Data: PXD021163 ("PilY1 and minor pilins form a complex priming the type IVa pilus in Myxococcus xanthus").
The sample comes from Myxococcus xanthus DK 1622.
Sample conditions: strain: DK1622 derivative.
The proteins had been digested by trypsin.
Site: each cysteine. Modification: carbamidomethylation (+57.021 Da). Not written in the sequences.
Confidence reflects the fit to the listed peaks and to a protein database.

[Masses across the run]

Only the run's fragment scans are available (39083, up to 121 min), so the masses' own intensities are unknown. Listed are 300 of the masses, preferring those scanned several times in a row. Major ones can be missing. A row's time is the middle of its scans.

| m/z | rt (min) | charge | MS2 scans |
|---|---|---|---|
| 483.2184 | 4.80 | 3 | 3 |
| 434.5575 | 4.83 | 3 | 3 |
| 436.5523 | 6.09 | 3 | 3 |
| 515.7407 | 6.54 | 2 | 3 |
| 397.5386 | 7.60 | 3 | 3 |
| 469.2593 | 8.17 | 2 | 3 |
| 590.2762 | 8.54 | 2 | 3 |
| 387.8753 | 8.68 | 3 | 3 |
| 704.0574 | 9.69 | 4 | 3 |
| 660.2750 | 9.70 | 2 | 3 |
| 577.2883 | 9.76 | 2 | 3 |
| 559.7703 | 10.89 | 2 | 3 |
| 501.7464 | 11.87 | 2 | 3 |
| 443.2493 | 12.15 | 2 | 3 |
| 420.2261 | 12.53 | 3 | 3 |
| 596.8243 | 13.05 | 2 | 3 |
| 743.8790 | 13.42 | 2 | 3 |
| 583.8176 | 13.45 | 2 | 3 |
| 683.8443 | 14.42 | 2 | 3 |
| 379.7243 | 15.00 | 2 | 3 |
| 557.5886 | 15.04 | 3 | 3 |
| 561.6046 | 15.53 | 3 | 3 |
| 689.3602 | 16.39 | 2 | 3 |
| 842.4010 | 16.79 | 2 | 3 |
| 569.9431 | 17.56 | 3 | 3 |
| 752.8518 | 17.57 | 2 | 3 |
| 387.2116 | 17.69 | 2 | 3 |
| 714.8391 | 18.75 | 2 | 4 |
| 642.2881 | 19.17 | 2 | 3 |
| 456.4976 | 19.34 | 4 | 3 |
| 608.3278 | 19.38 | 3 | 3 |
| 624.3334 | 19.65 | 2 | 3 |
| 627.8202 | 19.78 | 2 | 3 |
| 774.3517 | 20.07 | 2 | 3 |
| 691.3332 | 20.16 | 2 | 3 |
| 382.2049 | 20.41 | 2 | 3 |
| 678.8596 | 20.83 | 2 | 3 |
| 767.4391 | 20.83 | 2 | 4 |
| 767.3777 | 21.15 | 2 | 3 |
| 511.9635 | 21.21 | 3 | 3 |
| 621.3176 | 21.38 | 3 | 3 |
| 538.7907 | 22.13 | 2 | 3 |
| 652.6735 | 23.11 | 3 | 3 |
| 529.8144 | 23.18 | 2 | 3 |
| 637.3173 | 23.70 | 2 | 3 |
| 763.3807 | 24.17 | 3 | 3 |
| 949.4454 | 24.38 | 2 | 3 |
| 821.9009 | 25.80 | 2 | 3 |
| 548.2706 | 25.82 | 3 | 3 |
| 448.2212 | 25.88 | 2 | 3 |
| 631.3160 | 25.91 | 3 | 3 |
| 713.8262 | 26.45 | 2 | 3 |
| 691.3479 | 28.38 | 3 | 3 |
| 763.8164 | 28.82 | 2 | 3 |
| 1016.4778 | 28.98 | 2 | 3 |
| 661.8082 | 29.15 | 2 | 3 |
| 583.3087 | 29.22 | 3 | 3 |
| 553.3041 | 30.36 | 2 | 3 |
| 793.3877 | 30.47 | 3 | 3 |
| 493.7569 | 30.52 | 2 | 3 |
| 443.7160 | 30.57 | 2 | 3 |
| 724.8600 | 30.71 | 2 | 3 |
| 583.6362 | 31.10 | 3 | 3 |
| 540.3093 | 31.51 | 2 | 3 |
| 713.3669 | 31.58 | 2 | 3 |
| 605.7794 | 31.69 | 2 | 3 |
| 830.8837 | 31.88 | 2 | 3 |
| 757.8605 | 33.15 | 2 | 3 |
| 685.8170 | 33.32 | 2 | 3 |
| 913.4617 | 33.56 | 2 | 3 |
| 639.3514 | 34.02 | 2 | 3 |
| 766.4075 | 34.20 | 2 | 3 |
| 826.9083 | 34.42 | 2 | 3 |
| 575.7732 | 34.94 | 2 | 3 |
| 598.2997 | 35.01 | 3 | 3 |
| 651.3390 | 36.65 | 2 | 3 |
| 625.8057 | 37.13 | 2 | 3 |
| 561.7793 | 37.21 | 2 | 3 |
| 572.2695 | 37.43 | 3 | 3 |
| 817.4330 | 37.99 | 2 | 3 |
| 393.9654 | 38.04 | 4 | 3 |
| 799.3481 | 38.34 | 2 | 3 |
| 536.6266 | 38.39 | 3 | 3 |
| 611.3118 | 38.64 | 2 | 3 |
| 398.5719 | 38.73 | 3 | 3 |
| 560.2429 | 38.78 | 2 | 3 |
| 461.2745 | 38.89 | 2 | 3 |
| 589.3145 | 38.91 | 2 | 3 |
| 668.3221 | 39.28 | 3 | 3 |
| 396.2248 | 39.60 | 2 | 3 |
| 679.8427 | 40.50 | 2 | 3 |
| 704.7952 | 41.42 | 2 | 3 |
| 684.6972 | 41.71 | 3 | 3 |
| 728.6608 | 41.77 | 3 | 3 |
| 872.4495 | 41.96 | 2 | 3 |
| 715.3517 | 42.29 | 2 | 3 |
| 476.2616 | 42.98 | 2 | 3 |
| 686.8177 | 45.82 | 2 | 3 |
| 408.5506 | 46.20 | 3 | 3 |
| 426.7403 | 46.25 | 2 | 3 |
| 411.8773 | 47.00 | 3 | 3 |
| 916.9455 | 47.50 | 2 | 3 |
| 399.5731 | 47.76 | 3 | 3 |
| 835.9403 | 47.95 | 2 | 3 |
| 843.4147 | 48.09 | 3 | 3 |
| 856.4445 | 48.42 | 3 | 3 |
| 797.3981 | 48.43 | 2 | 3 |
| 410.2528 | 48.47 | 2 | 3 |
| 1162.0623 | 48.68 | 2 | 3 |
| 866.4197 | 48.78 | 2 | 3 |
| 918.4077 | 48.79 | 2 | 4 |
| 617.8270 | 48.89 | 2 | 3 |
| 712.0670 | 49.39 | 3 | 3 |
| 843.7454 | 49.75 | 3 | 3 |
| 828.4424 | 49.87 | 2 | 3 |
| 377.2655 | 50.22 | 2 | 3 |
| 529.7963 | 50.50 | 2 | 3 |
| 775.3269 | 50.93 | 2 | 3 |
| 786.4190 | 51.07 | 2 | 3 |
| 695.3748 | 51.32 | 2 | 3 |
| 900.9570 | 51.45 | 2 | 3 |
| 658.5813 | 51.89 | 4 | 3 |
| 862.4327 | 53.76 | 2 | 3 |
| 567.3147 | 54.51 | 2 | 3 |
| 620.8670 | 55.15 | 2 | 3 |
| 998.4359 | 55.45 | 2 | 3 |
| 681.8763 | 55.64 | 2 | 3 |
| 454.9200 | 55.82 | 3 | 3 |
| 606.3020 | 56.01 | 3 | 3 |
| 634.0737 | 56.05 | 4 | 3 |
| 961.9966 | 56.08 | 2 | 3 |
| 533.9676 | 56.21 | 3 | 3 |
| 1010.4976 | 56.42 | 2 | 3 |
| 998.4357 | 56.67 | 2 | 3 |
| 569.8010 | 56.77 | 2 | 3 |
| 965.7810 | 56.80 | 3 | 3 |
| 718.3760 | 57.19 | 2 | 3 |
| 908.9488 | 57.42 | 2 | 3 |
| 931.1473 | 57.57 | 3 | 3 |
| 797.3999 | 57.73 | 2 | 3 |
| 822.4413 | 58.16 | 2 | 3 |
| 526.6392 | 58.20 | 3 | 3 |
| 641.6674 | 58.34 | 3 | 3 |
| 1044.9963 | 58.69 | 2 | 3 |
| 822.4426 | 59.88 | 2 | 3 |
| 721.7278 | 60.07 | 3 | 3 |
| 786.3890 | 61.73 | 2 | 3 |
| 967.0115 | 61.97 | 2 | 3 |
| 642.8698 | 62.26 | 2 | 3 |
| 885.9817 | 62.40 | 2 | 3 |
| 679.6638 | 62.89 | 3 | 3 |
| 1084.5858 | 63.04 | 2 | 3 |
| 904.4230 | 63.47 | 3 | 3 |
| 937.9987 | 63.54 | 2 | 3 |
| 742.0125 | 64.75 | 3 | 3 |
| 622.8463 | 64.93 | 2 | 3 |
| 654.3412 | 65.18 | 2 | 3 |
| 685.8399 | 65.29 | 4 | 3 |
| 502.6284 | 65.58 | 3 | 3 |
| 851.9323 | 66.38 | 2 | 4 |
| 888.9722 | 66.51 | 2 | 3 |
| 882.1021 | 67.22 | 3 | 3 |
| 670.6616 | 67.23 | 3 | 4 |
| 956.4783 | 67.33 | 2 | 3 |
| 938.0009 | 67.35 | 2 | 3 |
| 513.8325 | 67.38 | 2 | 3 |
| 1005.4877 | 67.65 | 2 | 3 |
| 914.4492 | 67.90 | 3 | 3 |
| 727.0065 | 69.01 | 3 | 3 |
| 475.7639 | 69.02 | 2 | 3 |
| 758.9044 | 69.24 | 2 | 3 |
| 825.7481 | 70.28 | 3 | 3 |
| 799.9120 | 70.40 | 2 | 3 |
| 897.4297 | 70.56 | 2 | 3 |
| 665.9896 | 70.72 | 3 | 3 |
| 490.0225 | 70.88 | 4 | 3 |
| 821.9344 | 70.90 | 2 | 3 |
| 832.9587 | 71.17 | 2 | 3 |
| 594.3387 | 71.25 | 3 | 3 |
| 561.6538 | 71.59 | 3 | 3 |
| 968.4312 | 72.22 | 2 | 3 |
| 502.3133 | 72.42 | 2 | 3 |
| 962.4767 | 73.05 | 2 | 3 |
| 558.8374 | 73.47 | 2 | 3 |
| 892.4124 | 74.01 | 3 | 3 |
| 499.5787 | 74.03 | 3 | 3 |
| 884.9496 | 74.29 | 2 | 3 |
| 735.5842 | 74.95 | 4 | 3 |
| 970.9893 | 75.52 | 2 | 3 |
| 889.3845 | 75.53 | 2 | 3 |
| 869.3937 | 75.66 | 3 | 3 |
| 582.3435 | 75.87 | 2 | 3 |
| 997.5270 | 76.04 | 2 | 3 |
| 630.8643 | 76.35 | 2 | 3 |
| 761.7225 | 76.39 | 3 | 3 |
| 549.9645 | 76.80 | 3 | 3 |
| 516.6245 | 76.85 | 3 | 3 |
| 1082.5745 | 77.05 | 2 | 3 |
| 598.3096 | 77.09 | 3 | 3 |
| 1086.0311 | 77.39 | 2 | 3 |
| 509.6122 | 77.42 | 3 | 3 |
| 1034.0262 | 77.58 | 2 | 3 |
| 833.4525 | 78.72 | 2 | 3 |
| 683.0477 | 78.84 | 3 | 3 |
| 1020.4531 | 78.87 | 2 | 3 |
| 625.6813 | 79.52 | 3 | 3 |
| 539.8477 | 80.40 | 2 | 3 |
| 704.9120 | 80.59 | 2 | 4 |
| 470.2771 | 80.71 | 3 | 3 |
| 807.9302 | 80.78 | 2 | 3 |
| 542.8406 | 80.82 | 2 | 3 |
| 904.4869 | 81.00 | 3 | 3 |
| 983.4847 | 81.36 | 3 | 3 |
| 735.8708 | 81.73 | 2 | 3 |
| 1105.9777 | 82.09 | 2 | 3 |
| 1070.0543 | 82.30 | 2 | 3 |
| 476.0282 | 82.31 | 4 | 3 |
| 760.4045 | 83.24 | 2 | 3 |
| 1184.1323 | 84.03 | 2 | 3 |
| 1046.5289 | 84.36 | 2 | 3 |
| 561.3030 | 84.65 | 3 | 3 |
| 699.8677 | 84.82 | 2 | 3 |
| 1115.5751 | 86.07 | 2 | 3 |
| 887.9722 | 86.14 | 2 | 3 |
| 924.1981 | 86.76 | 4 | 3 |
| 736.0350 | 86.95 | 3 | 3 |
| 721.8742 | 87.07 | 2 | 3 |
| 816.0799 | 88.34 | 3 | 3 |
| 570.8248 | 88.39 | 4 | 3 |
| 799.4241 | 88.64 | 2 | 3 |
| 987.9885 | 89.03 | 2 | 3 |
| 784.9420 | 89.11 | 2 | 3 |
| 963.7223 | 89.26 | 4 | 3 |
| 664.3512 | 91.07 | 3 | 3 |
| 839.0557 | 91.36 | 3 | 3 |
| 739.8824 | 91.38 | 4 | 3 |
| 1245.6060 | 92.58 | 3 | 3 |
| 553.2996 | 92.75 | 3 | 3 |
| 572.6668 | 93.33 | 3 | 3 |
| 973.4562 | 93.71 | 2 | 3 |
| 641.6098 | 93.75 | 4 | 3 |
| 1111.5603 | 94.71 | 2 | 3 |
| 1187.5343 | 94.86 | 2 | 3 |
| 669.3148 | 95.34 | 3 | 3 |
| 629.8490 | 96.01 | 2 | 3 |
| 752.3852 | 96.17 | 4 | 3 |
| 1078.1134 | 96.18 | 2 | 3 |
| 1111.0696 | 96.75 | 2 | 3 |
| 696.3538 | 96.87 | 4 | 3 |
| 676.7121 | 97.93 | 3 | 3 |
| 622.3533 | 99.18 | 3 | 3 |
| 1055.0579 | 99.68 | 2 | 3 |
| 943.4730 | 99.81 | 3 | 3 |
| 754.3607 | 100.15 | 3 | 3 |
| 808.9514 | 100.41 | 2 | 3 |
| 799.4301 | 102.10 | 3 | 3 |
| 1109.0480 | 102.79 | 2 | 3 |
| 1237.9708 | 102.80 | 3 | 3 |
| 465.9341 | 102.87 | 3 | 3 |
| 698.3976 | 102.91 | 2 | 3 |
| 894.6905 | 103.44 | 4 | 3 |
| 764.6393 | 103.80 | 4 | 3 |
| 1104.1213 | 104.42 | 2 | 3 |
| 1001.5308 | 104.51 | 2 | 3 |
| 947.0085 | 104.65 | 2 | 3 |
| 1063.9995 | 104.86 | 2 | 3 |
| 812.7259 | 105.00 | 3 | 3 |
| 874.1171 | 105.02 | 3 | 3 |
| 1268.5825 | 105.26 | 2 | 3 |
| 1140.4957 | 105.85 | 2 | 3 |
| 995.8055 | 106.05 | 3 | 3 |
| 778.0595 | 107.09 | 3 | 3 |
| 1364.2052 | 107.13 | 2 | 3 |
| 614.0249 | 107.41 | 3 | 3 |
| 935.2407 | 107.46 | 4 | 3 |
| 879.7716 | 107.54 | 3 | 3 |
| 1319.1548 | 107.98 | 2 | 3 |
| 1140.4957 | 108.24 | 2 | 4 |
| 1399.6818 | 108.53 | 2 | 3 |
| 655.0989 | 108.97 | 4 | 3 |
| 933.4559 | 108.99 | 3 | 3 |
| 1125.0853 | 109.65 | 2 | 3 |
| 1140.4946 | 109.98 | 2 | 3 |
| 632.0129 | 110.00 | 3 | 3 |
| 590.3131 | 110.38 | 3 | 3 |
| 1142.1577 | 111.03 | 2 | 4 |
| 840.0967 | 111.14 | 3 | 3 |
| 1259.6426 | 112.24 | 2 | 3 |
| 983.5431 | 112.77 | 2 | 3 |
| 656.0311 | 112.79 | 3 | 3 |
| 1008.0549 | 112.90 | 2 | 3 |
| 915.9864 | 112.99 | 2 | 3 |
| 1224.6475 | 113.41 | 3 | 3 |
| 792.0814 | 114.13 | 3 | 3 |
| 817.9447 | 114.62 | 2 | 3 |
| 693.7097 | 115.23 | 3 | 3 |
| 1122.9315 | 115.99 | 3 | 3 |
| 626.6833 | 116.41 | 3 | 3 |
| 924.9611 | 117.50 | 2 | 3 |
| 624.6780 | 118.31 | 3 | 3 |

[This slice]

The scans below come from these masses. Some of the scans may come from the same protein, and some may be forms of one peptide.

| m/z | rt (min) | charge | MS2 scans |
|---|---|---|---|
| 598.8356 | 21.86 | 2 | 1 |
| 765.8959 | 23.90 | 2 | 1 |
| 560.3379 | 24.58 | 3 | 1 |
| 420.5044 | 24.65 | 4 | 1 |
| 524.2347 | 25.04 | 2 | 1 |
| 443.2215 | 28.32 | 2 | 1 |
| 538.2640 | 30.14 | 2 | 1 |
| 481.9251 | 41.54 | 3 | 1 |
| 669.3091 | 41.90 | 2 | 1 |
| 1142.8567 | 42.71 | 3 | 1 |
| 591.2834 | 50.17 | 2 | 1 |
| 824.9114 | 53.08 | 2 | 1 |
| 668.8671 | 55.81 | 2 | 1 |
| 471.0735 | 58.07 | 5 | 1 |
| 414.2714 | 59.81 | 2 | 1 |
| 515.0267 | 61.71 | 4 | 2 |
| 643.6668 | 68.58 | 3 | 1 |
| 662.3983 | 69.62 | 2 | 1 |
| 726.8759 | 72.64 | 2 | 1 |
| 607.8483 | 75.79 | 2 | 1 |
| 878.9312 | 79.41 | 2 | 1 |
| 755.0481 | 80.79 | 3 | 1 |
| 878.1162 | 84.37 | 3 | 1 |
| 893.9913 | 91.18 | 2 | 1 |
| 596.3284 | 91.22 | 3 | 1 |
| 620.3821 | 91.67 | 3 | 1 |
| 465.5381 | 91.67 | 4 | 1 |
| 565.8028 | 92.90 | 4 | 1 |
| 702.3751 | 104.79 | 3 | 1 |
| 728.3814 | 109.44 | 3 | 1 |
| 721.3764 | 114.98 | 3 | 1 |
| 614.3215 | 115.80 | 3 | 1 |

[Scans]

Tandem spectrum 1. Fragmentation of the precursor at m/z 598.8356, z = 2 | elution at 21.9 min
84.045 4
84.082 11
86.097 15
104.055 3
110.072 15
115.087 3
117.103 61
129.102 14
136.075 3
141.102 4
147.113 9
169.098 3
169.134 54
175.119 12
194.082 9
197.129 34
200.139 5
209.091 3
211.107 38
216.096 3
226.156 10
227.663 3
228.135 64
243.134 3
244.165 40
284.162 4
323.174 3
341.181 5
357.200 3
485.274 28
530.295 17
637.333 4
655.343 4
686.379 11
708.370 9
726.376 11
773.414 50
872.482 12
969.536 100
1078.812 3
First choice: VQPVSGVGGTAPK
Match confidence: 99%
Competing matches: none close
Protein: Type II/IV secretion system protein (MXAN_2658, Q1D8Z6)
Labelled peaks:
y11	969.536
b2	228.135
internal-PV-CO	169.134
y9	773.414
y2	244.165
b2-NH3	211.107
internal-PV	197.129
y11^2	485.274
y6	530.295
y1-H2O	129.102
y10	872.482
imm K-NH3	84.082
y8	686.379
y2-H2O	226.156
y1	147.113
internal-PVSG	341.181
a2	200.139
internal-PVS	284.162
imm Q-NH3	84.045
internal-AP-CO	141.102
internal-AP	169.098
internal-GGT	216.096

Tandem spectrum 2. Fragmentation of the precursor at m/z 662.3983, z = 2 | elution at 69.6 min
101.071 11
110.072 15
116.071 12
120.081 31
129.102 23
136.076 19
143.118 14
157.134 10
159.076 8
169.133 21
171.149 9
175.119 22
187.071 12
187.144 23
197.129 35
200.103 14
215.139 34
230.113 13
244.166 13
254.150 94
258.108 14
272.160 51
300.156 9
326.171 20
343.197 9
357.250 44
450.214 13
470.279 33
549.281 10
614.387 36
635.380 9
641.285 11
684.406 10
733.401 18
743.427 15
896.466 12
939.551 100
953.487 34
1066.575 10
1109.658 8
First choice: LTGLPVEPVLSAK
Match confidence: 90%
Competing matches: none close
Protein: Type II/IV secretion system protein (MXAN_2658, Q1D8Z6)
Labelled peaks:
y9	939.551
b3-H2O	254.150
b3	272.160
y6	614.387
b2-H2O	197.129
b2	215.139
y9^2	470.279
a2	187.144
y1-H2O	129.102
internal-PVE	326.171
y7	743.427
a3	244.166
internal-PVEPVL	635.380
internal-TG	159.076
y11	1109.658

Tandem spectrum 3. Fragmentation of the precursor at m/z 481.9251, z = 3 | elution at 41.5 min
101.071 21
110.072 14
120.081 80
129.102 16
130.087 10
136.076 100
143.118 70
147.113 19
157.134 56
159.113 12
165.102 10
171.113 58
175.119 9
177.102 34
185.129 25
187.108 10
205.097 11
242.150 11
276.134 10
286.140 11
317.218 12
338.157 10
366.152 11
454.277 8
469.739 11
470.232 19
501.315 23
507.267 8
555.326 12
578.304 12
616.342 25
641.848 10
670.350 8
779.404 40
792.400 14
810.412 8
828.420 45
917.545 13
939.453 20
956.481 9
First choice: VALGFQGTDTHGLK
Match confidence: 99%
Competing matches: none close
Protein: Glycosyl transferase, group 2 family protein (MXAN_1944, Q1DAZ1)
Labelled peaks:
imm F	120.081
a2	143.118
b2	171.113
internal-AL-CO	157.134
y8	828.420
internal-GF-CO	177.102
internal-AL	185.129
b6	616.342
imm Q	101.071
y9-NH3	939.453
y1	147.113
y9-NH3^2	470.232
y1-H2O	129.102
imm H	110.072
y3^2	159.113
y3	317.218
y5	555.326
y9-H2O^2	469.739
internal-GF	205.097
internal-ALG	242.150
y1-NH3	130.087
internal-FQ	276.134
y9	956.481
y8-H2O	810.412
y6	670.350
y4	454.277

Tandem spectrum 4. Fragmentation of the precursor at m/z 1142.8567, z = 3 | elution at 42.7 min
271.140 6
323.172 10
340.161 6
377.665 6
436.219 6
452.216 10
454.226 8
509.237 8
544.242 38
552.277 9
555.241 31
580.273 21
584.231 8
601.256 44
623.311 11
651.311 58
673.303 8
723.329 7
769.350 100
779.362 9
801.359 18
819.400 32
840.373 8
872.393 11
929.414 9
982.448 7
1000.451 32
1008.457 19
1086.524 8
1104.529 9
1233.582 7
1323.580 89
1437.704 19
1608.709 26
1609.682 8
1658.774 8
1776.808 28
First choice: AAMAAQEGAAGAPPQEGAAPAPSTPPSSGEPAGPGQNE
Match confidence: 90%
Competing matches: none close
Protein: General stress protein GsiB (MXAN_3850, Q1D5P1)
Labelled peaks:
y8	769.350
y14	1323.580
y6	601.256
y5	544.242
b12	1000.451
internal-PPSSGE	555.241
y19	1776.808
y17	1608.709
internal-PPQEGA	580.273
b9	801.359
b10	872.393
internal-PPQE	452.216
internal-PPQ	323.172
b11	929.414
y6-NH3	584.231
b7	673.303
internal-PPQEG	509.237
b12-H2O	982.448
internal-GPGQ	340.161
internal-AAQ	271.140

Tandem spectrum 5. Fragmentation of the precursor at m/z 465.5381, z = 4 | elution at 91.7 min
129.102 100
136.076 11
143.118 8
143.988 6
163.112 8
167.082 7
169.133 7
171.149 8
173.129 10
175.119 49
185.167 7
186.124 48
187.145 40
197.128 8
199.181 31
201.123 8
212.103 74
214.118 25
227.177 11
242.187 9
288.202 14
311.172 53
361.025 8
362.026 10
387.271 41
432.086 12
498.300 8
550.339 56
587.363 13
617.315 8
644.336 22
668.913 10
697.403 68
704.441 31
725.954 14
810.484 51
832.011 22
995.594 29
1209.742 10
First choice: VPNVLKNVGKLFYVIR
Match confidence: 99%
Competing matches: none close
Protein: Glycosyl transferase, group 2 family protein (MXAN_1944, Q1DAZ1)
Labelled peaks:
internal-PN	212.103
y5	697.403
y4	550.339
b3	311.172
y6	810.484
y1	175.119
internal-GK	186.124
y3	387.271
y8	995.594
internal-NV	214.118
y14^2	832.011
y2	288.202
y15^3	587.363
imm Y	136.076
y11^2	668.913
internal-LK	242.187
y8^2	498.300
b2	197.128
a2	169.133

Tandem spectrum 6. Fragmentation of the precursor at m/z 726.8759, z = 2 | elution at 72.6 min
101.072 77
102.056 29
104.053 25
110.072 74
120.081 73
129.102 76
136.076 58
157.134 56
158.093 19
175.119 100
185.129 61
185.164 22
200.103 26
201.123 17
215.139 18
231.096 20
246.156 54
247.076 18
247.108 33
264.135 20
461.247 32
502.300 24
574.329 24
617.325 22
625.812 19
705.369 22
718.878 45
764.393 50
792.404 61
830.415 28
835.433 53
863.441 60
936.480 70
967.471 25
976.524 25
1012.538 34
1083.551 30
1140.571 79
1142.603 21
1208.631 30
First choice: LAQGFTAFDEVVR
Match confidence: 99%
Competing matches: none close
Protein: Type II/IV secretion system protein (MXAN_2658, Q1D8Z6)
Labelled peaks:
y1	175.119
y10	1140.571
imm Q	101.072
imm F	120.081
y8	936.480
b2	185.129
a2	157.134
y7	835.433
y6	764.393
y9	1083.551
imm E	102.056
internal-AQ	200.103
y4	502.300
y5	617.325
y1-NH3	158.093
y11-H2O^2	625.812

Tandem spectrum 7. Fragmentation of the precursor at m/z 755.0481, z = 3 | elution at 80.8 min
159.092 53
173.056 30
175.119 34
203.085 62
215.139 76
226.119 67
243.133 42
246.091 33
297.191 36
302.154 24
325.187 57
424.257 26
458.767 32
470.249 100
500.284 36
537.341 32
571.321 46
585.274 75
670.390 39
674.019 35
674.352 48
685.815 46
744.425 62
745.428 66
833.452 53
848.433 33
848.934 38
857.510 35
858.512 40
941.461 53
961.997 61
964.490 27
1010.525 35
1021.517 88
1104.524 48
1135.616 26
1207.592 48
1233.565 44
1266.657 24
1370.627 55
First choice: unidentified

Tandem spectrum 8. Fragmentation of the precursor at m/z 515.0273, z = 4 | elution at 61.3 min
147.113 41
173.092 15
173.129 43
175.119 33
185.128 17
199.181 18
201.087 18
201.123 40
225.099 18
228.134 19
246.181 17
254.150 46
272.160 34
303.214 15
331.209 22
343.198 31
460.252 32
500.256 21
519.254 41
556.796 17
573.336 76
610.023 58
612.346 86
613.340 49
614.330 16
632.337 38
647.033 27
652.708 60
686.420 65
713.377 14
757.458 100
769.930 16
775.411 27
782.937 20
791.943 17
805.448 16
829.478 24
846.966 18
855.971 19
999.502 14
First choice: KFDAGIAEIISHYPPDRK
Match confidence: 99%
Competing matches: none close
Protein: NADH dehydrogenase I, E subunit (MXAN_1086, Q1DDC7)
Labelled peaks:
y5	612.346
y10^2	613.340
b5	519.254
y1	147.113
b6	632.337
y6	775.411
y8^2	500.256
y9^2	556.796
b6-H2O	614.330
y2	303.214
y12^2	713.377
y8	999.502
Probably mixed in: ASIAILEGVR, charge 2, m/z 514.81; its peaks: y1 175.119, b3 272.160, y3 331.209, b4 343.198, y4 460.252, y5 573.336, y6 686.420, y7 757.458

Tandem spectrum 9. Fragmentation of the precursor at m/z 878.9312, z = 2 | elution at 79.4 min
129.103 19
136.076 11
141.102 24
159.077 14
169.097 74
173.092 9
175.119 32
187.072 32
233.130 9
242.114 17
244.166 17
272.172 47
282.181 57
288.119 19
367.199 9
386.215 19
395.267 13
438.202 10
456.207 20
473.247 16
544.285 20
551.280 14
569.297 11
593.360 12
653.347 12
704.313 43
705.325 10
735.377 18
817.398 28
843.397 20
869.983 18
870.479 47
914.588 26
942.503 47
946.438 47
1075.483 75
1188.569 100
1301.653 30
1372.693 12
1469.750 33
First choice: DATPAILEELCASNPR
Match confidence: 99%
Competing matches: none close
Protein: Glycosyl transferase, group 2 family protein (MXAN_1944, Q1DAZ1)
Labelled peaks:
y10	1188.569
y9	1075.483
internal-PA	169.097
internal-PAI	282.181
y8	946.438
y2	272.172
y6	704.313
y13	1469.750
b2	187.072
y1	175.119
y11	1301.653
y7	817.398
internal-PA-CO	141.102
b5	456.207
y5	544.285
y3	386.215
b3	288.119
y13^2	735.377
y4	473.247
b6-H2O	551.280
a2	159.077
internal-PAIL	395.267
internal-PAILEE	653.347
y12	1372.693
b6	569.297
b5-H2O	438.202
internal-AT	173.092

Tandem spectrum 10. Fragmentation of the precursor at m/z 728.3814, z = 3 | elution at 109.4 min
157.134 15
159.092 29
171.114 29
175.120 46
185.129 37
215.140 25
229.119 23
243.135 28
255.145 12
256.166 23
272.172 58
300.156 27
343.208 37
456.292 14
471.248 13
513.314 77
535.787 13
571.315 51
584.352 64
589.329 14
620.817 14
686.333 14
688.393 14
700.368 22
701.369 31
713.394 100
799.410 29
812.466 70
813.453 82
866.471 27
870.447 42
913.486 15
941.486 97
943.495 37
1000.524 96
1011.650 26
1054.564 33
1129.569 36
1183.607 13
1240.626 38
First choice: WRDVELAALEGMVEAGLAPR
Match confidence: 99%
Competing matches: none close
Protein: Adenylosuccinate lyase (purB, Q1DAL5)
Labelled peaks:
y7	713.394
b8	941.486
y10	1000.524
y5	513.314
y8	812.466
y6	584.352
y2	272.172
y1	175.120
b7	870.447
b11	1240.626
y3	343.208
y9	943.495
internal-LA	185.129
y11	1129.569
b9	1054.564
b6	799.410
imm W	159.092
internal-GL	171.114
internal-EL	243.135
internal-LEG	300.156
internal-EL-CO	215.140
internal-LAA	256.166
internal-VE	229.119
a8	913.486
internal-LA-CO	157.134
y4	456.292
b5	686.333
b11^2	620.817
b10	1183.607
b8^2	471.248
y2-NH3	255.145

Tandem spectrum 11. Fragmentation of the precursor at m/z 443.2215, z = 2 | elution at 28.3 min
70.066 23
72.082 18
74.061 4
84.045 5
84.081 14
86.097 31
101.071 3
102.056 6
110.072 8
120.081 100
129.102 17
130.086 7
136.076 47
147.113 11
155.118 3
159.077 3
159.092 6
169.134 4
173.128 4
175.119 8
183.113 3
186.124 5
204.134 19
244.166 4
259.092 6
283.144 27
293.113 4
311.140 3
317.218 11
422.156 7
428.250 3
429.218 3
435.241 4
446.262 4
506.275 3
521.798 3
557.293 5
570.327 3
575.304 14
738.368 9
First choice: FYEEIGK
Match confidence: 99%
Competing matches: none close
Protein: General stress protein GsiB (MXAN_3850, Q1D5P1)
Labelled peaks:
imm F	120.081
imm Y	136.076
imm L/I	86.097
a2	283.144
y2	204.134
y1-H2O	129.102
y5	575.304
imm K-NH3	84.081
y3	317.218
y1	147.113
y6	738.368
y1-NH3	130.086
internal-YEE	422.156
internal-EE	259.092
imm E	102.056
y5-H2O	557.293
imm E-H2O	84.045
y2-H2O	186.124
internal-YE	293.113
y4	446.262
y4-H2O	428.250
b2	311.140

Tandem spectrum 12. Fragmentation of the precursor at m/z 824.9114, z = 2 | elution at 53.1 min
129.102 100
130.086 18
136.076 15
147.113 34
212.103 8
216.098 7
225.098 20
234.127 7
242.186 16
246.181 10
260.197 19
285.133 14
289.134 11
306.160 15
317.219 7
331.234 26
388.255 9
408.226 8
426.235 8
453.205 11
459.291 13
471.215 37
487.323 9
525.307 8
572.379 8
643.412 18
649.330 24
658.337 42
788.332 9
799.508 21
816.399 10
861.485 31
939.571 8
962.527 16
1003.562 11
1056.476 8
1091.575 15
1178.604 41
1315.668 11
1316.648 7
First choice: WFHSETPNYGVALK
Match confidence: 99%
Competing matches: none close
Protein: Glycosyl transferase, group 2 family protein (MXAN_1944, Q1DAZ1)
Labelled peaks:
y1-H2O	129.102
y12^2	658.337
y11	1178.604
b3	471.215
y1	147.113
y8	861.485
y3	331.234
y12-H2O^2	649.330
internal-HS	225.098
y2	260.197
y1-NH3	130.086
y9	962.527
y2-H2O	242.186
imm Y	136.076
a2	306.160
y10	1091.575
internal-FH	285.133
b3-H2O	453.205
y12	1315.668
parent-NH3^2	816.399
y5	487.323
b6	788.332
internal-PN	212.103

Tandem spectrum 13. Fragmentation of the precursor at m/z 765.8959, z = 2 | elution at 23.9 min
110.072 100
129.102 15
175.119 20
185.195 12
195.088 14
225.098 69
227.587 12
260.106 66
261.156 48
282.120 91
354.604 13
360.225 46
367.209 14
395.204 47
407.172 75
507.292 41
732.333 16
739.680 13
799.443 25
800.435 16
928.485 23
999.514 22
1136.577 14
First choice: SHGIHAEPITFGHK
Match confidence: 90%
Competing matches: none close
Protein: Adenylosuccinate lyase (purB, Q1DAL5)
Labelled peaks:
imm H	110.072
b3	282.120
b2	225.098
b4	395.204
y7	799.443
y8	928.485
y9	999.514
b7	732.333
y1-H2O	129.102
y10	1136.577
internal-HG	195.088
a4	367.209

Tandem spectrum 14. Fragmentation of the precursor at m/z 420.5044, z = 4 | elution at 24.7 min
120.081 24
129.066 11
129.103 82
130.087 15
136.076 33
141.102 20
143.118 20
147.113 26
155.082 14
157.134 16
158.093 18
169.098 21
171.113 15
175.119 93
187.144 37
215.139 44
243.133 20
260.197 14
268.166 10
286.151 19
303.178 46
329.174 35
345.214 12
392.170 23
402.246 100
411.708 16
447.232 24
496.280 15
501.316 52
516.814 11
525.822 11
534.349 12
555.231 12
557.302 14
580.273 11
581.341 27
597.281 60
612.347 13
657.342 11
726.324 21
First choice: KLGLKPAPASSQVVQR
Match confidence: 90%
Competing matches: none close
Protein: Adenylosuccinate lyase (purB, Q1DAL5)
Labelled peaks:
y3	402.246
y1	175.119
y4	501.316
y2	303.178
b12-NH3^2	581.341
b3-H2O^2	141.102
y2-NH3	286.151
y1-NH3	158.093
y5-NH3	612.347
b11^2	525.822
b11-H2O^2	516.814

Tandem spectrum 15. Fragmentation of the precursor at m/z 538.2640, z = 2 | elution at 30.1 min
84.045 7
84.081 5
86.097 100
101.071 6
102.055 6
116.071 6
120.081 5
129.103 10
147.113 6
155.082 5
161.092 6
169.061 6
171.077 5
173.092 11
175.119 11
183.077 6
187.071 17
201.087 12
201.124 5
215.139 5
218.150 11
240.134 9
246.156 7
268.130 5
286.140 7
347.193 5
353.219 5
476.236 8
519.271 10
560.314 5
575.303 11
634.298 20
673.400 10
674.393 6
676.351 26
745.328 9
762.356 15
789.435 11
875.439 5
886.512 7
First choice: EALQDCLAR
Match confidence: 99%
Competing matches: none close
Protein: Adenylosuccinate lyase (purB, Q1DAL5)
Labelled peaks:
imm L/I	86.097
y5	634.298
y6	762.356
b2	201.087
y1	175.119
a2	173.092
y4	519.271
y6-NH3	745.328
imm E-H2O	84.045
y2	246.156
a1	102.055
b2-H2O	183.077
imm Q	101.071
y7	875.439
Probably mixed in: EGVITVEEAK, charge 2, m/z 537.79; its peaks: y1 147.113, b2 187.071, y2 218.150, b3 286.140, y3 347.193, y4 476.236, y5 575.303, y6 676.351, y7 789.435

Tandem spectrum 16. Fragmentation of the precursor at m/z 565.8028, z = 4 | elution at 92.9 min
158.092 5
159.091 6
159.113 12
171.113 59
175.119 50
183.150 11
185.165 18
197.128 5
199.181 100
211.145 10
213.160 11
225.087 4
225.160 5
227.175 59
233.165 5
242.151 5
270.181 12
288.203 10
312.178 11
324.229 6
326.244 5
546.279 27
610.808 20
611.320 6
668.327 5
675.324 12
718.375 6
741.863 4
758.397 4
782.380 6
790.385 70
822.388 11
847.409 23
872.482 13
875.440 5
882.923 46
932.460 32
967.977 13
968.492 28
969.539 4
First choice: LLVAVANPFDRELFESFHR
Match confidence: 99%
Competing matches: none close
Protein: Type II/IV secretion system protein (MXAN_2658, Q1D8Z6)
Labelled peaks:
a2	199.181
y12^2	790.385
internal-VA	171.113
b2	227.175
y1	175.119
y14^2	882.923
y15^2	932.460
y4	546.279
y13^2	847.409
y9^2	610.808
internal-LV-CO	185.165
y16^2	967.977
internal-VAV	270.181
y5	675.324
y2	312.178
y6	822.388
internal-LV	213.160
y10^2	668.327
internal-AVA	242.151
b3	326.244
y1-NH3	158.092
y11^2	741.863

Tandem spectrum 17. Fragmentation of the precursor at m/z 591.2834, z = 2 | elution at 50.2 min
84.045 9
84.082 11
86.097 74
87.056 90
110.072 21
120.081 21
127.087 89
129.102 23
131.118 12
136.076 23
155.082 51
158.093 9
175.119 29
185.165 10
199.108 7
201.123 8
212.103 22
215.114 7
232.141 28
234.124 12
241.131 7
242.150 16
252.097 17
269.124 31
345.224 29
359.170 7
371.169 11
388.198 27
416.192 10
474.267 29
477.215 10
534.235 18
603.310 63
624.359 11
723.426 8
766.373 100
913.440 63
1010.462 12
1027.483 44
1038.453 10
First choice: GPNFYEEIGR
Match confidence: 99%
Competing matches: none close
Protein: General stress protein GsiB (MXAN_3850, Q1D5P1)
Labelled peaks:
y6	766.373
imm N	87.056
a2	127.087
imm L/I	86.097
y5	603.310
y7	913.440
b2	155.082
y8	1027.483
b3	269.124
y3	345.224
y4	474.267
y1	175.119
y2	232.141
a4	388.198
imm Y	136.076
internal-PN	212.103
imm F	120.081
b3-NH3	252.097
y8-NH3	1010.462
b4	416.192
imm E-H2O	84.045
y1-NH3	158.093
a3	241.131
y2-NH3	215.114
internal-PNF	359.170

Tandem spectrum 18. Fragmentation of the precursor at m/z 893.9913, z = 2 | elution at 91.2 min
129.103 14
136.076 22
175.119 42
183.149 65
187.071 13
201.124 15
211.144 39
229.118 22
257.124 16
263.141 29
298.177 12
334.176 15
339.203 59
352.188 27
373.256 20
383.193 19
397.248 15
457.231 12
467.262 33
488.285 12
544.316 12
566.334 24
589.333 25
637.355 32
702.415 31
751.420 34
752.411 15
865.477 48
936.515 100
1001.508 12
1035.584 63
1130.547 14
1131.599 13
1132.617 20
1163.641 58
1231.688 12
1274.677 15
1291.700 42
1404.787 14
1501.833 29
First choice: ADVPIQQVAYLTDVVR
Match confidence: 99%
Competing matches: none close
Protein: Uncharacterized protein (MXAN_4284, Q1D4G4)
Labelled peaks:
y8	936.515
internal-PI-CO	183.149
y9	1035.584
internal-PIQ	339.203
y10	1163.641
y7	865.477
y1	175.119
y11	1291.700
internal-PI	211.144
y13^2	751.420
internal-PIQQ	467.262
y11-H2O^2	637.355
y6	702.415
y13	1501.833
y5	589.333
internal-PIQQV	566.334
imm Y	136.076
y3	373.256
b4	383.193
internal-QQ	257.124
internal-VAY	334.176
y11-NH3	1274.677
y12	1404.787
b2	187.071
y4	488.285

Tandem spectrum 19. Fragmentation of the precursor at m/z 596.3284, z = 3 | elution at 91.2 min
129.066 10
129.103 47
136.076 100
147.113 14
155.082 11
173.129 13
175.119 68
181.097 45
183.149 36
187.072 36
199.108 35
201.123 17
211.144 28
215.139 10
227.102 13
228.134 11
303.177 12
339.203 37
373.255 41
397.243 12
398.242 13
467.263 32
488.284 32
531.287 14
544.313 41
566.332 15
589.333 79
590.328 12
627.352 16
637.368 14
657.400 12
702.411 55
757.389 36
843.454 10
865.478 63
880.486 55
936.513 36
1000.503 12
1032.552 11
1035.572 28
The same neutral mass as scan 18, at another charge and at about the same time. Recurring here: scan 18's y1, y3, y4, y5, y6, y7, y8 and y9.
First choice: ADVPIQQVAYLTDVVR
Match confidence: 99%
Competing matches: none close
Protein: Uncharacterized protein (MXAN_4284, Q1D4G4)
Labelled peaks:
imm Y	136.076
y5	589.333
y1	175.119
y7	865.478
y6	702.411
y3	373.255
internal-PIQ	339.203
y8	936.513
internal-PI-CO	183.149
b2	187.072
y4	488.284
internal-PIQQ	467.263
y9	1035.572
internal-PI	211.144
internal-PIQQV	566.332
internal-PIQQVA	637.368
parent-H2O^3	590.328
internal-QV	228.134
internal-LT	215.139

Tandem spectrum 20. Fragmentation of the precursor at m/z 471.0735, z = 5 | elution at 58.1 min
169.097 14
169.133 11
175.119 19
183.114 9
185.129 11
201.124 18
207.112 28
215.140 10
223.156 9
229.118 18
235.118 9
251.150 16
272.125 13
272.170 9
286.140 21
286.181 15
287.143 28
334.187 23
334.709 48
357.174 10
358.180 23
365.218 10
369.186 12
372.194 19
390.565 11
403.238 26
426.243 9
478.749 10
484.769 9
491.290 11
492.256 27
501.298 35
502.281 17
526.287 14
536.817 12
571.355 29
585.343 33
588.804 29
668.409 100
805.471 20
First choice: IDGVLHPVHTLPAPVHPPIVSR
Match confidence: 90%
Competing matches: none close
Protein: Type II/IV secretion system protein (MXAN_2658, Q1D8Z6)
Labelled peaks:
y6	668.409
y6^2	334.709
y9^2	501.298
y11^2	585.343
y5	571.355
y7^2	403.238
internal-HPV	334.187
b3	286.140
y7	805.471
y1	175.119
a2	201.124
b2	229.118
internal-PAPVH	502.281
internal-LH	251.150
y5^2	286.181
b10-H2O^2	526.287
internal-PA	169.097
internal-DGV	272.125
y10^2	536.817
y11^3	390.565
internal-TL	215.140
internal-PAPV	365.218
internal-HP	235.118
b9^2	484.769
internal-LH-CO	223.156

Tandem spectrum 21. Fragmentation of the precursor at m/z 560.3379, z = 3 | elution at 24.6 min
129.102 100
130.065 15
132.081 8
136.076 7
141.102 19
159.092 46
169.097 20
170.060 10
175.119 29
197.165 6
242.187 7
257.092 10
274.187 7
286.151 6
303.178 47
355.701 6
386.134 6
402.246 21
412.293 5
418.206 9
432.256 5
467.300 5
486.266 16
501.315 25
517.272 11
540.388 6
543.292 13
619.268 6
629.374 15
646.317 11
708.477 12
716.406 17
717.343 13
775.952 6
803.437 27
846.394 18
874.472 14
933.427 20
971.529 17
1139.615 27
The same neutral mass as scan 14, in a different charge state and at about the same time. The peaks in common include that scan's y1, y2, y3 and y4.
First choice: KLGLKPAPASSQVVQR
Match confidence: 99%
Competing matches: none close
Protein: Adenylosuccinate lyase (purB, Q1DAL5)
Labelled peaks:
y2	303.178
y1	175.119
y11	1139.615
y7	803.437
y4	501.315
y3	402.246
internal-PA	169.097
b3-H2O^2	141.102
y6	716.406
y9	971.529
y9^2	486.266
y5	629.374
y8	874.472
b7	708.477
b2	242.187
b5	540.388
y2-NH3	286.151
y15^2	775.952
b4	412.293
Probably mixed in: WSEAEVDQR, charge 2, m/z 560.26; its peaks: y3 418.206, y4 517.272, y5 646.317, y7 846.394, y8 933.427

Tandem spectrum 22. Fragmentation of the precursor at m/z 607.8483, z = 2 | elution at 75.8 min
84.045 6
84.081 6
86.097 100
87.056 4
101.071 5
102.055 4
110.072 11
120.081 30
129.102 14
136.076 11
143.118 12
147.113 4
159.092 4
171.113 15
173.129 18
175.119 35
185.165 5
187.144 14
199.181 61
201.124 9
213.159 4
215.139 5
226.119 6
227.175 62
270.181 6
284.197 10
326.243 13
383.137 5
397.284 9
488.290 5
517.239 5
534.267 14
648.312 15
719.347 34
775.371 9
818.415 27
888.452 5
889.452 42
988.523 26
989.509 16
Against scan 16, this peptide measures about 1045.50 Da lighter. Recurring here: scan 16's b2, b3 and y1.
First choice: LLVAVANPFDR
Match confidence: 99%
Competing matches: none close
Protein: Type II/IV secretion system protein (MXAN_2658, Q1D8Z6)
Labelled peaks:
imm L/I	86.097
b2	227.175
a2	199.181
y8	889.452
y1	175.119
y6	719.347
imm F	120.081
y7	818.415
y9	988.523
internal-VA	171.113
y5	648.312
y4	534.267
b3	326.243
internal-VA-CO	143.118
internal-LVA	284.197
b4	397.284
internal-VAV	270.181
internal-LV-CO	185.165
y4-NH3	517.239
imm N	87.056
internal-LV	213.159

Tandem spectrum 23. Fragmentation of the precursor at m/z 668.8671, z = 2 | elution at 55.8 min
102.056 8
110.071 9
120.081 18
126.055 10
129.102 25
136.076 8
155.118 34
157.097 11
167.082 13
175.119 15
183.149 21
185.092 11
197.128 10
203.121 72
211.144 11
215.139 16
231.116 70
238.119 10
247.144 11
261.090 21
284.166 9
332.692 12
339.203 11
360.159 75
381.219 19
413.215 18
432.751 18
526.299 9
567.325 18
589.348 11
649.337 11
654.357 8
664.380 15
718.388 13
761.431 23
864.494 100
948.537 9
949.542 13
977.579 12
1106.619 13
First choice: VMEIPIQLHEK
Match confidence: 99%
Competing matches: none close
Protein: Glycosyl transferase, group 2 family protein (MXAN_1944, Q1DAZ1)
Labelled peaks:
y7	864.494
b3	360.159
a2	203.121
b2	231.116
y1-H2O	129.102
internal-ME	261.090
internal-IP-CO	183.149
y7^2	432.751
y3	413.215
y9	1106.619
internal-PIQLHE	718.388
y8	977.579
internal-PIQLH	589.348
internal-IP	211.144
internal-PIQ	339.203
y4	526.299
imm H	110.071
imm E	102.056
y5	654.357

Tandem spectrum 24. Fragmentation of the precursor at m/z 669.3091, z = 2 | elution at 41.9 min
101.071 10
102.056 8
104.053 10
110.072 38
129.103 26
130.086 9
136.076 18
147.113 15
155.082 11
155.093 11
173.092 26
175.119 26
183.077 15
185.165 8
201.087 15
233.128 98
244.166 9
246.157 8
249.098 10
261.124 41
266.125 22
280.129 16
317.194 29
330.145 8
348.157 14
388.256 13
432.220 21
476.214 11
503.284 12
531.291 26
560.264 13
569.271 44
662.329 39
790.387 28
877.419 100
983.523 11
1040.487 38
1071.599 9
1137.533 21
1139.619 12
First choice: EAPYSQMVDAAR
Match confidence: 99%
Competing matches: none close
Protein: Type II/IV secretion system protein (MXAN_2658, Q1D8Z6)
Labelled peaks:
y8	877.419
internal-PY-CO	233.128
y10^2	569.271
internal-PY	261.124
y6	662.329
y9	1040.487
y3	317.194
y7	790.387
a2	173.092
y5	531.291
y1	175.119
y10	1137.533
y4	432.220
imm Y	136.076
b3-H2O	280.129
b2-H2O	183.077
b2	201.087
internal-PYS	348.157
y10-H2O^2	560.264
internal-PYSQ	476.214
imm M	104.053
imm Q	101.071
internal-PYS-H2O	330.145
y2	246.157
a1	102.056

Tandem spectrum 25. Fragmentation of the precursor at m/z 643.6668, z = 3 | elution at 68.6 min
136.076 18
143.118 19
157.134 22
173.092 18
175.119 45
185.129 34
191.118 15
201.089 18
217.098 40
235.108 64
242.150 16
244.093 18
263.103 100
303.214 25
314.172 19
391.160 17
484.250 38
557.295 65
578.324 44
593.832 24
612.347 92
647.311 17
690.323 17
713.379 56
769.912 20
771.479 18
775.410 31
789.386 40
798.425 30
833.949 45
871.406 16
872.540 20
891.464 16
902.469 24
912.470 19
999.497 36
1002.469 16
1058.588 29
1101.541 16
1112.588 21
Relative to scan 8, this peptide measures about 128.10 Da lighter. Recurring here: scan 8's y2, y5, y6, y8 and y12^2. Moved by the same mass: that scan's b5 to 391.160 (b4 here).
First choice: FDAGIAEIISHYPPDRK
Match confidence: 99%
Competing matches: none close
Protein: NADH dehydrogenase I, E subunit (MXAN_1086, Q1DDC7)
Labelled peaks:
b2	263.103
y5	612.347
a2	235.108
y12^2	713.379
y15^2	833.949
y8	999.497
internal-IA	185.129
y6	775.410
y14^2	798.425
y2	303.214
internal-IA-CO	157.134
y9	1112.588
internal-IAE	314.172
y7	912.470
internal-AE	201.089
imm Y	136.076
internal-DAG	244.093
internal-AE-CO	173.092
b4	391.160
internal-AGI	242.150
y16^2	891.464

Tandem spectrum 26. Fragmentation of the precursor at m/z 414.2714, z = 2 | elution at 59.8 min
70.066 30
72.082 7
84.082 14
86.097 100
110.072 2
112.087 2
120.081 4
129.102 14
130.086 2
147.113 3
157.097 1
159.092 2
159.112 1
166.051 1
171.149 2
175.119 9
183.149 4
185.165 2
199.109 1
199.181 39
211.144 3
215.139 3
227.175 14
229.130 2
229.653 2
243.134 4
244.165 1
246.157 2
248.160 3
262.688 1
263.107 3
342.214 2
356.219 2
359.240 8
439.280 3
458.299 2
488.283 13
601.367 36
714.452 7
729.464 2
First choice: LLLELAR
Match confidence: 85%
Competing matches: LILELAR [5%]; LILEIAR [5%]
Protein: Adenylosuccinate lyase (purB, Q1DAL5)
Labelled peaks under the best match:
imm L/I	86.097
a2	199.181
y5	601.367
b2	227.175
y4	488.283
y1	175.119
y3	359.240
y6	714.452
internal-LE	243.134
internal-LE-CO	215.139
y2	246.157
y2-NH3	229.130
internal-LLE	356.219
imm R-NH3	112.087
y3-NH3	342.214

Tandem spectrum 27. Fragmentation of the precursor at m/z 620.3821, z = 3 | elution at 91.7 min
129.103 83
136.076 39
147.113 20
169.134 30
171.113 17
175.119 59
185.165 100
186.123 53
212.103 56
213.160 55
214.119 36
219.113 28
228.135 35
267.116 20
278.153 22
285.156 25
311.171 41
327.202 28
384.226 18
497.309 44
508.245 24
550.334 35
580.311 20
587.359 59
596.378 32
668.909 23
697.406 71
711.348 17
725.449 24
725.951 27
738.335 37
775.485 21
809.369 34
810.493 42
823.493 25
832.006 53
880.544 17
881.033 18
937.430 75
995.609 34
The same neutral mass as scan 5, at another charge and at about the same time. The peaks in common include that scan's y1, y4, y5, y6, y8, y11^2, y14^2 and y15^3.
First choice: VPNVLKNVGKLFYVIR
Match confidence: 99%
Competing matches: none close
Protein: Glycosyl transferase, group 2 family protein (MXAN_1944, Q1DAZ1)
Labelled peaks:
y5	697.406
y1	175.119
y15^3	587.359
y14^2	832.006
y6	810.493
b3	311.171
imm Y	136.076
y4	550.334
y8	995.609
a2	169.134
y12^2 iso1	725.951
y14-NH3^2	823.493
y12^2	725.449
y11^2	668.909
y15^2	880.544
Probably mixed in: LVGGVAVINVGAATETEMK, charge 3, m/z 620.34; its peaks: y1 147.113, b2 213.160, y2 278.153, b4 327.202, b6 497.309, y4 508.245, b7 596.378, y6 738.335, y7 809.369, y9 937.430

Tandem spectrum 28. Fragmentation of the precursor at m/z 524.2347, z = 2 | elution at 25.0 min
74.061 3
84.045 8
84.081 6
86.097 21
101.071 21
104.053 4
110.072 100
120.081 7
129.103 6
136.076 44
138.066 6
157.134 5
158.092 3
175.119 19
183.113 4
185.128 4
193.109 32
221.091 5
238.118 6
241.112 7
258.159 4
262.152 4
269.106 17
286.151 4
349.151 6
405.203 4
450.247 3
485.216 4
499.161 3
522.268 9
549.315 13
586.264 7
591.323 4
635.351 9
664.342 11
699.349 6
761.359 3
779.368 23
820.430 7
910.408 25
First choice: HMDDVFQR
Match confidence: 90%
Competing matches: none close
Protein: Adenylosuccinate lyase (purB, Q1DAL5)
Labelled peaks:
imm H	110.072
y7	910.408
y6	779.368
imm Q	101.071
y1	175.119
b2	269.106
y4	549.315
y5	664.342
imm Q-NH3	84.045
imm F	120.081
a2	241.112
y2-NH3	286.151
imm M	104.053
y3	450.247
y6-H2O	761.359
b4	499.161
y1-NH3	158.092

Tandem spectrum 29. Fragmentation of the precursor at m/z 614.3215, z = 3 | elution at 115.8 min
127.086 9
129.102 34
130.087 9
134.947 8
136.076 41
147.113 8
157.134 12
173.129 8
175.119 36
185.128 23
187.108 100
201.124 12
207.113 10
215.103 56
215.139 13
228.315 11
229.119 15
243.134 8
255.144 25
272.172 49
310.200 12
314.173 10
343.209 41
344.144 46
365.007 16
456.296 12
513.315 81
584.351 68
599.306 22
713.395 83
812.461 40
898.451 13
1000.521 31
Relative to scan 10, this peptide measures about 342.18 Da lighter. The peaks in common include scan 10's y2, y3, y4, y5, y6, y7, y8 and y10. Shifted by that mass: that scan's b5 to 344.144 (b3 here), b8 to 599.306 (b6 here), b11 to 898.451 (b9 here).
First choice: DVELAALEGMVEAGLAPR
Match confidence: 99%
Competing matches: none close
Protein: Adenylosuccinate lyase (purB, Q1DAL5)
Labelled peaks:
a2	187.108
y7	713.395
y5	513.315
y6	584.351
b2	215.103
y2	272.172
b3	344.144
y3	343.209
y8	812.461
y1	175.119
y10	1000.521
y2-NH3	255.144
internal-LA	185.128
b6	599.306
internal-VE	229.119
b9	898.451
internal-EL-CO	215.139
internal-LA-CO	157.134
y4	456.296
internal-VE-CO	201.124
internal-ELA	314.173
internal-EL	243.134

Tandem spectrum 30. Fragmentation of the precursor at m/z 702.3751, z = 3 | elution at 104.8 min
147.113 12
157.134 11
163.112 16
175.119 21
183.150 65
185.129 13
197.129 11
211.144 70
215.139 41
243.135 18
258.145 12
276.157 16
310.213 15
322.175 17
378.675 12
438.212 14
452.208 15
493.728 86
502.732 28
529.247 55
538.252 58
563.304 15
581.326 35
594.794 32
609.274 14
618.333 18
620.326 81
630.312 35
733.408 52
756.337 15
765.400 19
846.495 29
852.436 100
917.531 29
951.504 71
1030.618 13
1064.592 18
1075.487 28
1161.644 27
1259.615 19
First choice: DRHAEFFTALALLGSSIEK
Match confidence: 99%
Competing matches: none close
Protein: Adenylosuccinate lyase (purB, Q1DAL5)
Labelled peaks:
b8-H2O^2	493.728
y6	620.326
b9^2	538.252
b9-H2O^2	529.247
y7	733.408
internal-IE-CO	215.139
b11^2	630.312
b10^2	594.794
y9	917.531
y8	846.495
b9	1075.487
b8^2	502.732
b11	1259.615
internal-IE	243.135
y2	276.157
b7^2	452.208
y5	563.304
b6	756.337
b5	609.274
y10	1030.618
internal-AL	185.129
b6^2	378.675
y2-H2O	258.145
y1	147.113
internal-AL-CO	157.134

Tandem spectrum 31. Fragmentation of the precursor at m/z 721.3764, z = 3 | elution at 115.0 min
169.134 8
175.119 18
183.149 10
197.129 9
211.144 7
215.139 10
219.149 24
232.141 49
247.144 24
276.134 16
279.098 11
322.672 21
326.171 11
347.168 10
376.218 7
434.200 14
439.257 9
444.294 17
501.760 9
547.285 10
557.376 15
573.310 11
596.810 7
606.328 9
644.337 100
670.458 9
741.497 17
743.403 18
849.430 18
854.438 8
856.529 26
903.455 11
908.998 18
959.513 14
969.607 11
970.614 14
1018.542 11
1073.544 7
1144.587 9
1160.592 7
First choice: YDVSPVEIVAAFQVPLSN[Deamidated]GR
Match confidence: 99%
Competing matches: none close
Protein: Type II/IV secretion system protein (MXAN_2658, Q1D8Z6)
Labelled peaks:
y6	644.337
y2	232.141
y6^2	322.672
y1	175.119
y7	743.403
internal-FQ	276.134
y4	434.200
y9	1018.542
b2	279.098
internal-PVE	326.171
b8	903.455
y3	347.168
internal-PL-CO	183.149
y5	547.285
internal-PVEI	439.257
internal-PV	197.129
b11	1144.587
internal-PV-CO	169.134
y8-NH3	854.438
internal-PL	211.144
b10	1073.544

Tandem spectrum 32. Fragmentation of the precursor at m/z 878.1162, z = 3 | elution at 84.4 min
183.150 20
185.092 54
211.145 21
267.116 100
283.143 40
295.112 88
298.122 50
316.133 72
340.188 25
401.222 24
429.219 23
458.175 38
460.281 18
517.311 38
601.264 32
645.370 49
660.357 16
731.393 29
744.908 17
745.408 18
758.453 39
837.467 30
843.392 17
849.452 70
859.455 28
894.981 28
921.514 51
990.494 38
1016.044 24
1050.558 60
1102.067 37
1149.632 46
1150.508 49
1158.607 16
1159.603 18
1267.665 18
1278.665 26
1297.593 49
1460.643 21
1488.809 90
First choice: none found
A peptide near this m/z would explain some peaks: MYYFCMQAAEELAK, charge 2, m/z 877.88; its peaks: b2 295.112, b3 458.175, y6 660.357, y7 731.393, y8 859.455, y9 990.494, y11 1297.593

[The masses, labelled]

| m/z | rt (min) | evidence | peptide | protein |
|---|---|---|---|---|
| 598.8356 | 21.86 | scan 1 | VQPVSGVGGTAPK | Type II/IV secretion system protein (Q1D8Z6) |
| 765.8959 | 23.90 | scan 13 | SHGIHAEPITFGHK | purB |
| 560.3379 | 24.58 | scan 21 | KLGLKPAPASSQVVQR | purB |
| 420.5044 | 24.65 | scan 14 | KLGLKPAPASSQVVQR | purB |
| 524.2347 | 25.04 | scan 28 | HMDDVFQR | purB |
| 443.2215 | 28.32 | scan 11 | FYEEIGK | General stress protein GsiB (Q1D5P1) |
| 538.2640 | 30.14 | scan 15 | EALQDCLAR | purB |
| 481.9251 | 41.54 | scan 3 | VALGFQGTDTHGLK | Glycosyl transferase, group 2 family protein (Q1DAZ1) |
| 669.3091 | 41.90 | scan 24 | EAPYSQMVDAAR | Type II/IV secretion system protein (Q1D8Z6) |
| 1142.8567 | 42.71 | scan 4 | AAMAAQEGAAGAPPQEGAAPAPSTPPSSGEPAGPGQNE | General stress protein GsiB (Q1D5P1) |
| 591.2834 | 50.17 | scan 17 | GPNFYEEIGR | General stress protein GsiB (Q1D5P1) |
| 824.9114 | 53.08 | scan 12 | WFHSETPNYGVALK | Glycosyl transferase, group 2 family protein (Q1DAZ1) |
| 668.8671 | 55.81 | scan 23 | VMEIPIQLHEK | Glycosyl transferase, group 2 family protein (Q1DAZ1) |
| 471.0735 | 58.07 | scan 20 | IDGVLHPVHTLPAPVHPPIVSR | Type II/IV secretion system protein (Q1D8Z6) |
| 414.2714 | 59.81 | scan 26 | LLLELAR | purB |
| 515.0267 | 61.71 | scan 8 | KFDAGIAEIISHYPPDRK | NADH dehydrogenase I, E subunit (Q1DDC7) |
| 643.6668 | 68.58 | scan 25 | FDAGIAEIISHYPPDRK | NADH dehydrogenase I, E subunit (Q1DDC7) |
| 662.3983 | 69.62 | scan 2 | LTGLPVEPVLSAK | Type II/IV secretion system protein (Q1D8Z6) |
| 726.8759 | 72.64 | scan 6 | LAQGFTAFDEVVR | Type II/IV secretion system protein (Q1D8Z6) |
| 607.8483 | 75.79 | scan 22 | LLVAVANPFDR | Type II/IV secretion system protein (Q1D8Z6) |
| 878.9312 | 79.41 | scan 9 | DATPAILEELCASNPR | Glycosyl transferase, group 2 family protein (Q1DAZ1) |
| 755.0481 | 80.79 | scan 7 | unlabelled | - |
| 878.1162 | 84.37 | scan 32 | unlabelled | - |
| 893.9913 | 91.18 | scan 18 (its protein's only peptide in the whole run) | ADVPIQQVAYLTDVVR | Uncharacterized protein (Q1D4G4) (rests on one peptide) |
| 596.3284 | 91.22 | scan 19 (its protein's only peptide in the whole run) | ADVPIQQVAYLTDVVR | Uncharacterized protein (Q1D4G4) (rests on one peptide) |
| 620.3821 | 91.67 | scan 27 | VPNVLKNVGKLFYVIR | Glycosyl transferase, group 2 family protein (Q1DAZ1) |
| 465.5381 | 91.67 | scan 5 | VPNVLKNVGKLFYVIR | Glycosyl transferase, group 2 family protein (Q1DAZ1) |
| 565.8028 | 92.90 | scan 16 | LLVAVANPFDRELFESFHR | Type II/IV secretion system protein (Q1D8Z6) |
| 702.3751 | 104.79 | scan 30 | DRHAEFFTALALLGSSIEK | purB |
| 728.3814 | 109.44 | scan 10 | WRDVELAALEGMVEAGLAPR | purB |
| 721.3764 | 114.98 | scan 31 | YDVSPVEIVAAFQVPLSN[Deamidated]GR | Type II/IV secretion system protein (Q1D8Z6) |
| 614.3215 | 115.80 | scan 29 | DVELAALEGMVEAGLAPR | purB |

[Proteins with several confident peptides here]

- Scans 1, 2, 6, 16, 20, 22, 24 and 31: 8 peptides of Type II/IV secretion system protein (MXAN_2658, Q1D8Z6). These scans cover residues 2-14, 70-89, 147-178, 266-287, 573-584 and 599-611 of its 615 residues.
- Scans 3, 5, 9, 12, 23 and 27: 5 peptides of Glycosyl transferase, group 2 family protein (MXAN_1944, Q1DAZ1). These scans cover residues 47-62, 65-78, 147-160, 196-206 and 217-232 of its 236 residues.
- Scans 4, 11 and 17: 3 peptides of General stress protein GsiB (MXAN_3850, Q1D5P1). These scans cover residues 71-77, 88-97 and 116-153 of its 153 residues.
- Scans 8 and 25: 2 peptides of NADH dehydrogenase I, E subunit (MXAN_1086, Q1DDC7). These scans cover residues 13-30 of its 162 residues.
- Scans 10, 13, 14, 15, 21, 26, 28, 29 and 30: 8 peptides of Adenylosuccinate lyase (purB, Q1DAL5). These scans cover residues 23-51, 144-157, 205-239, 361-367 and 424-431 of its 437 residues.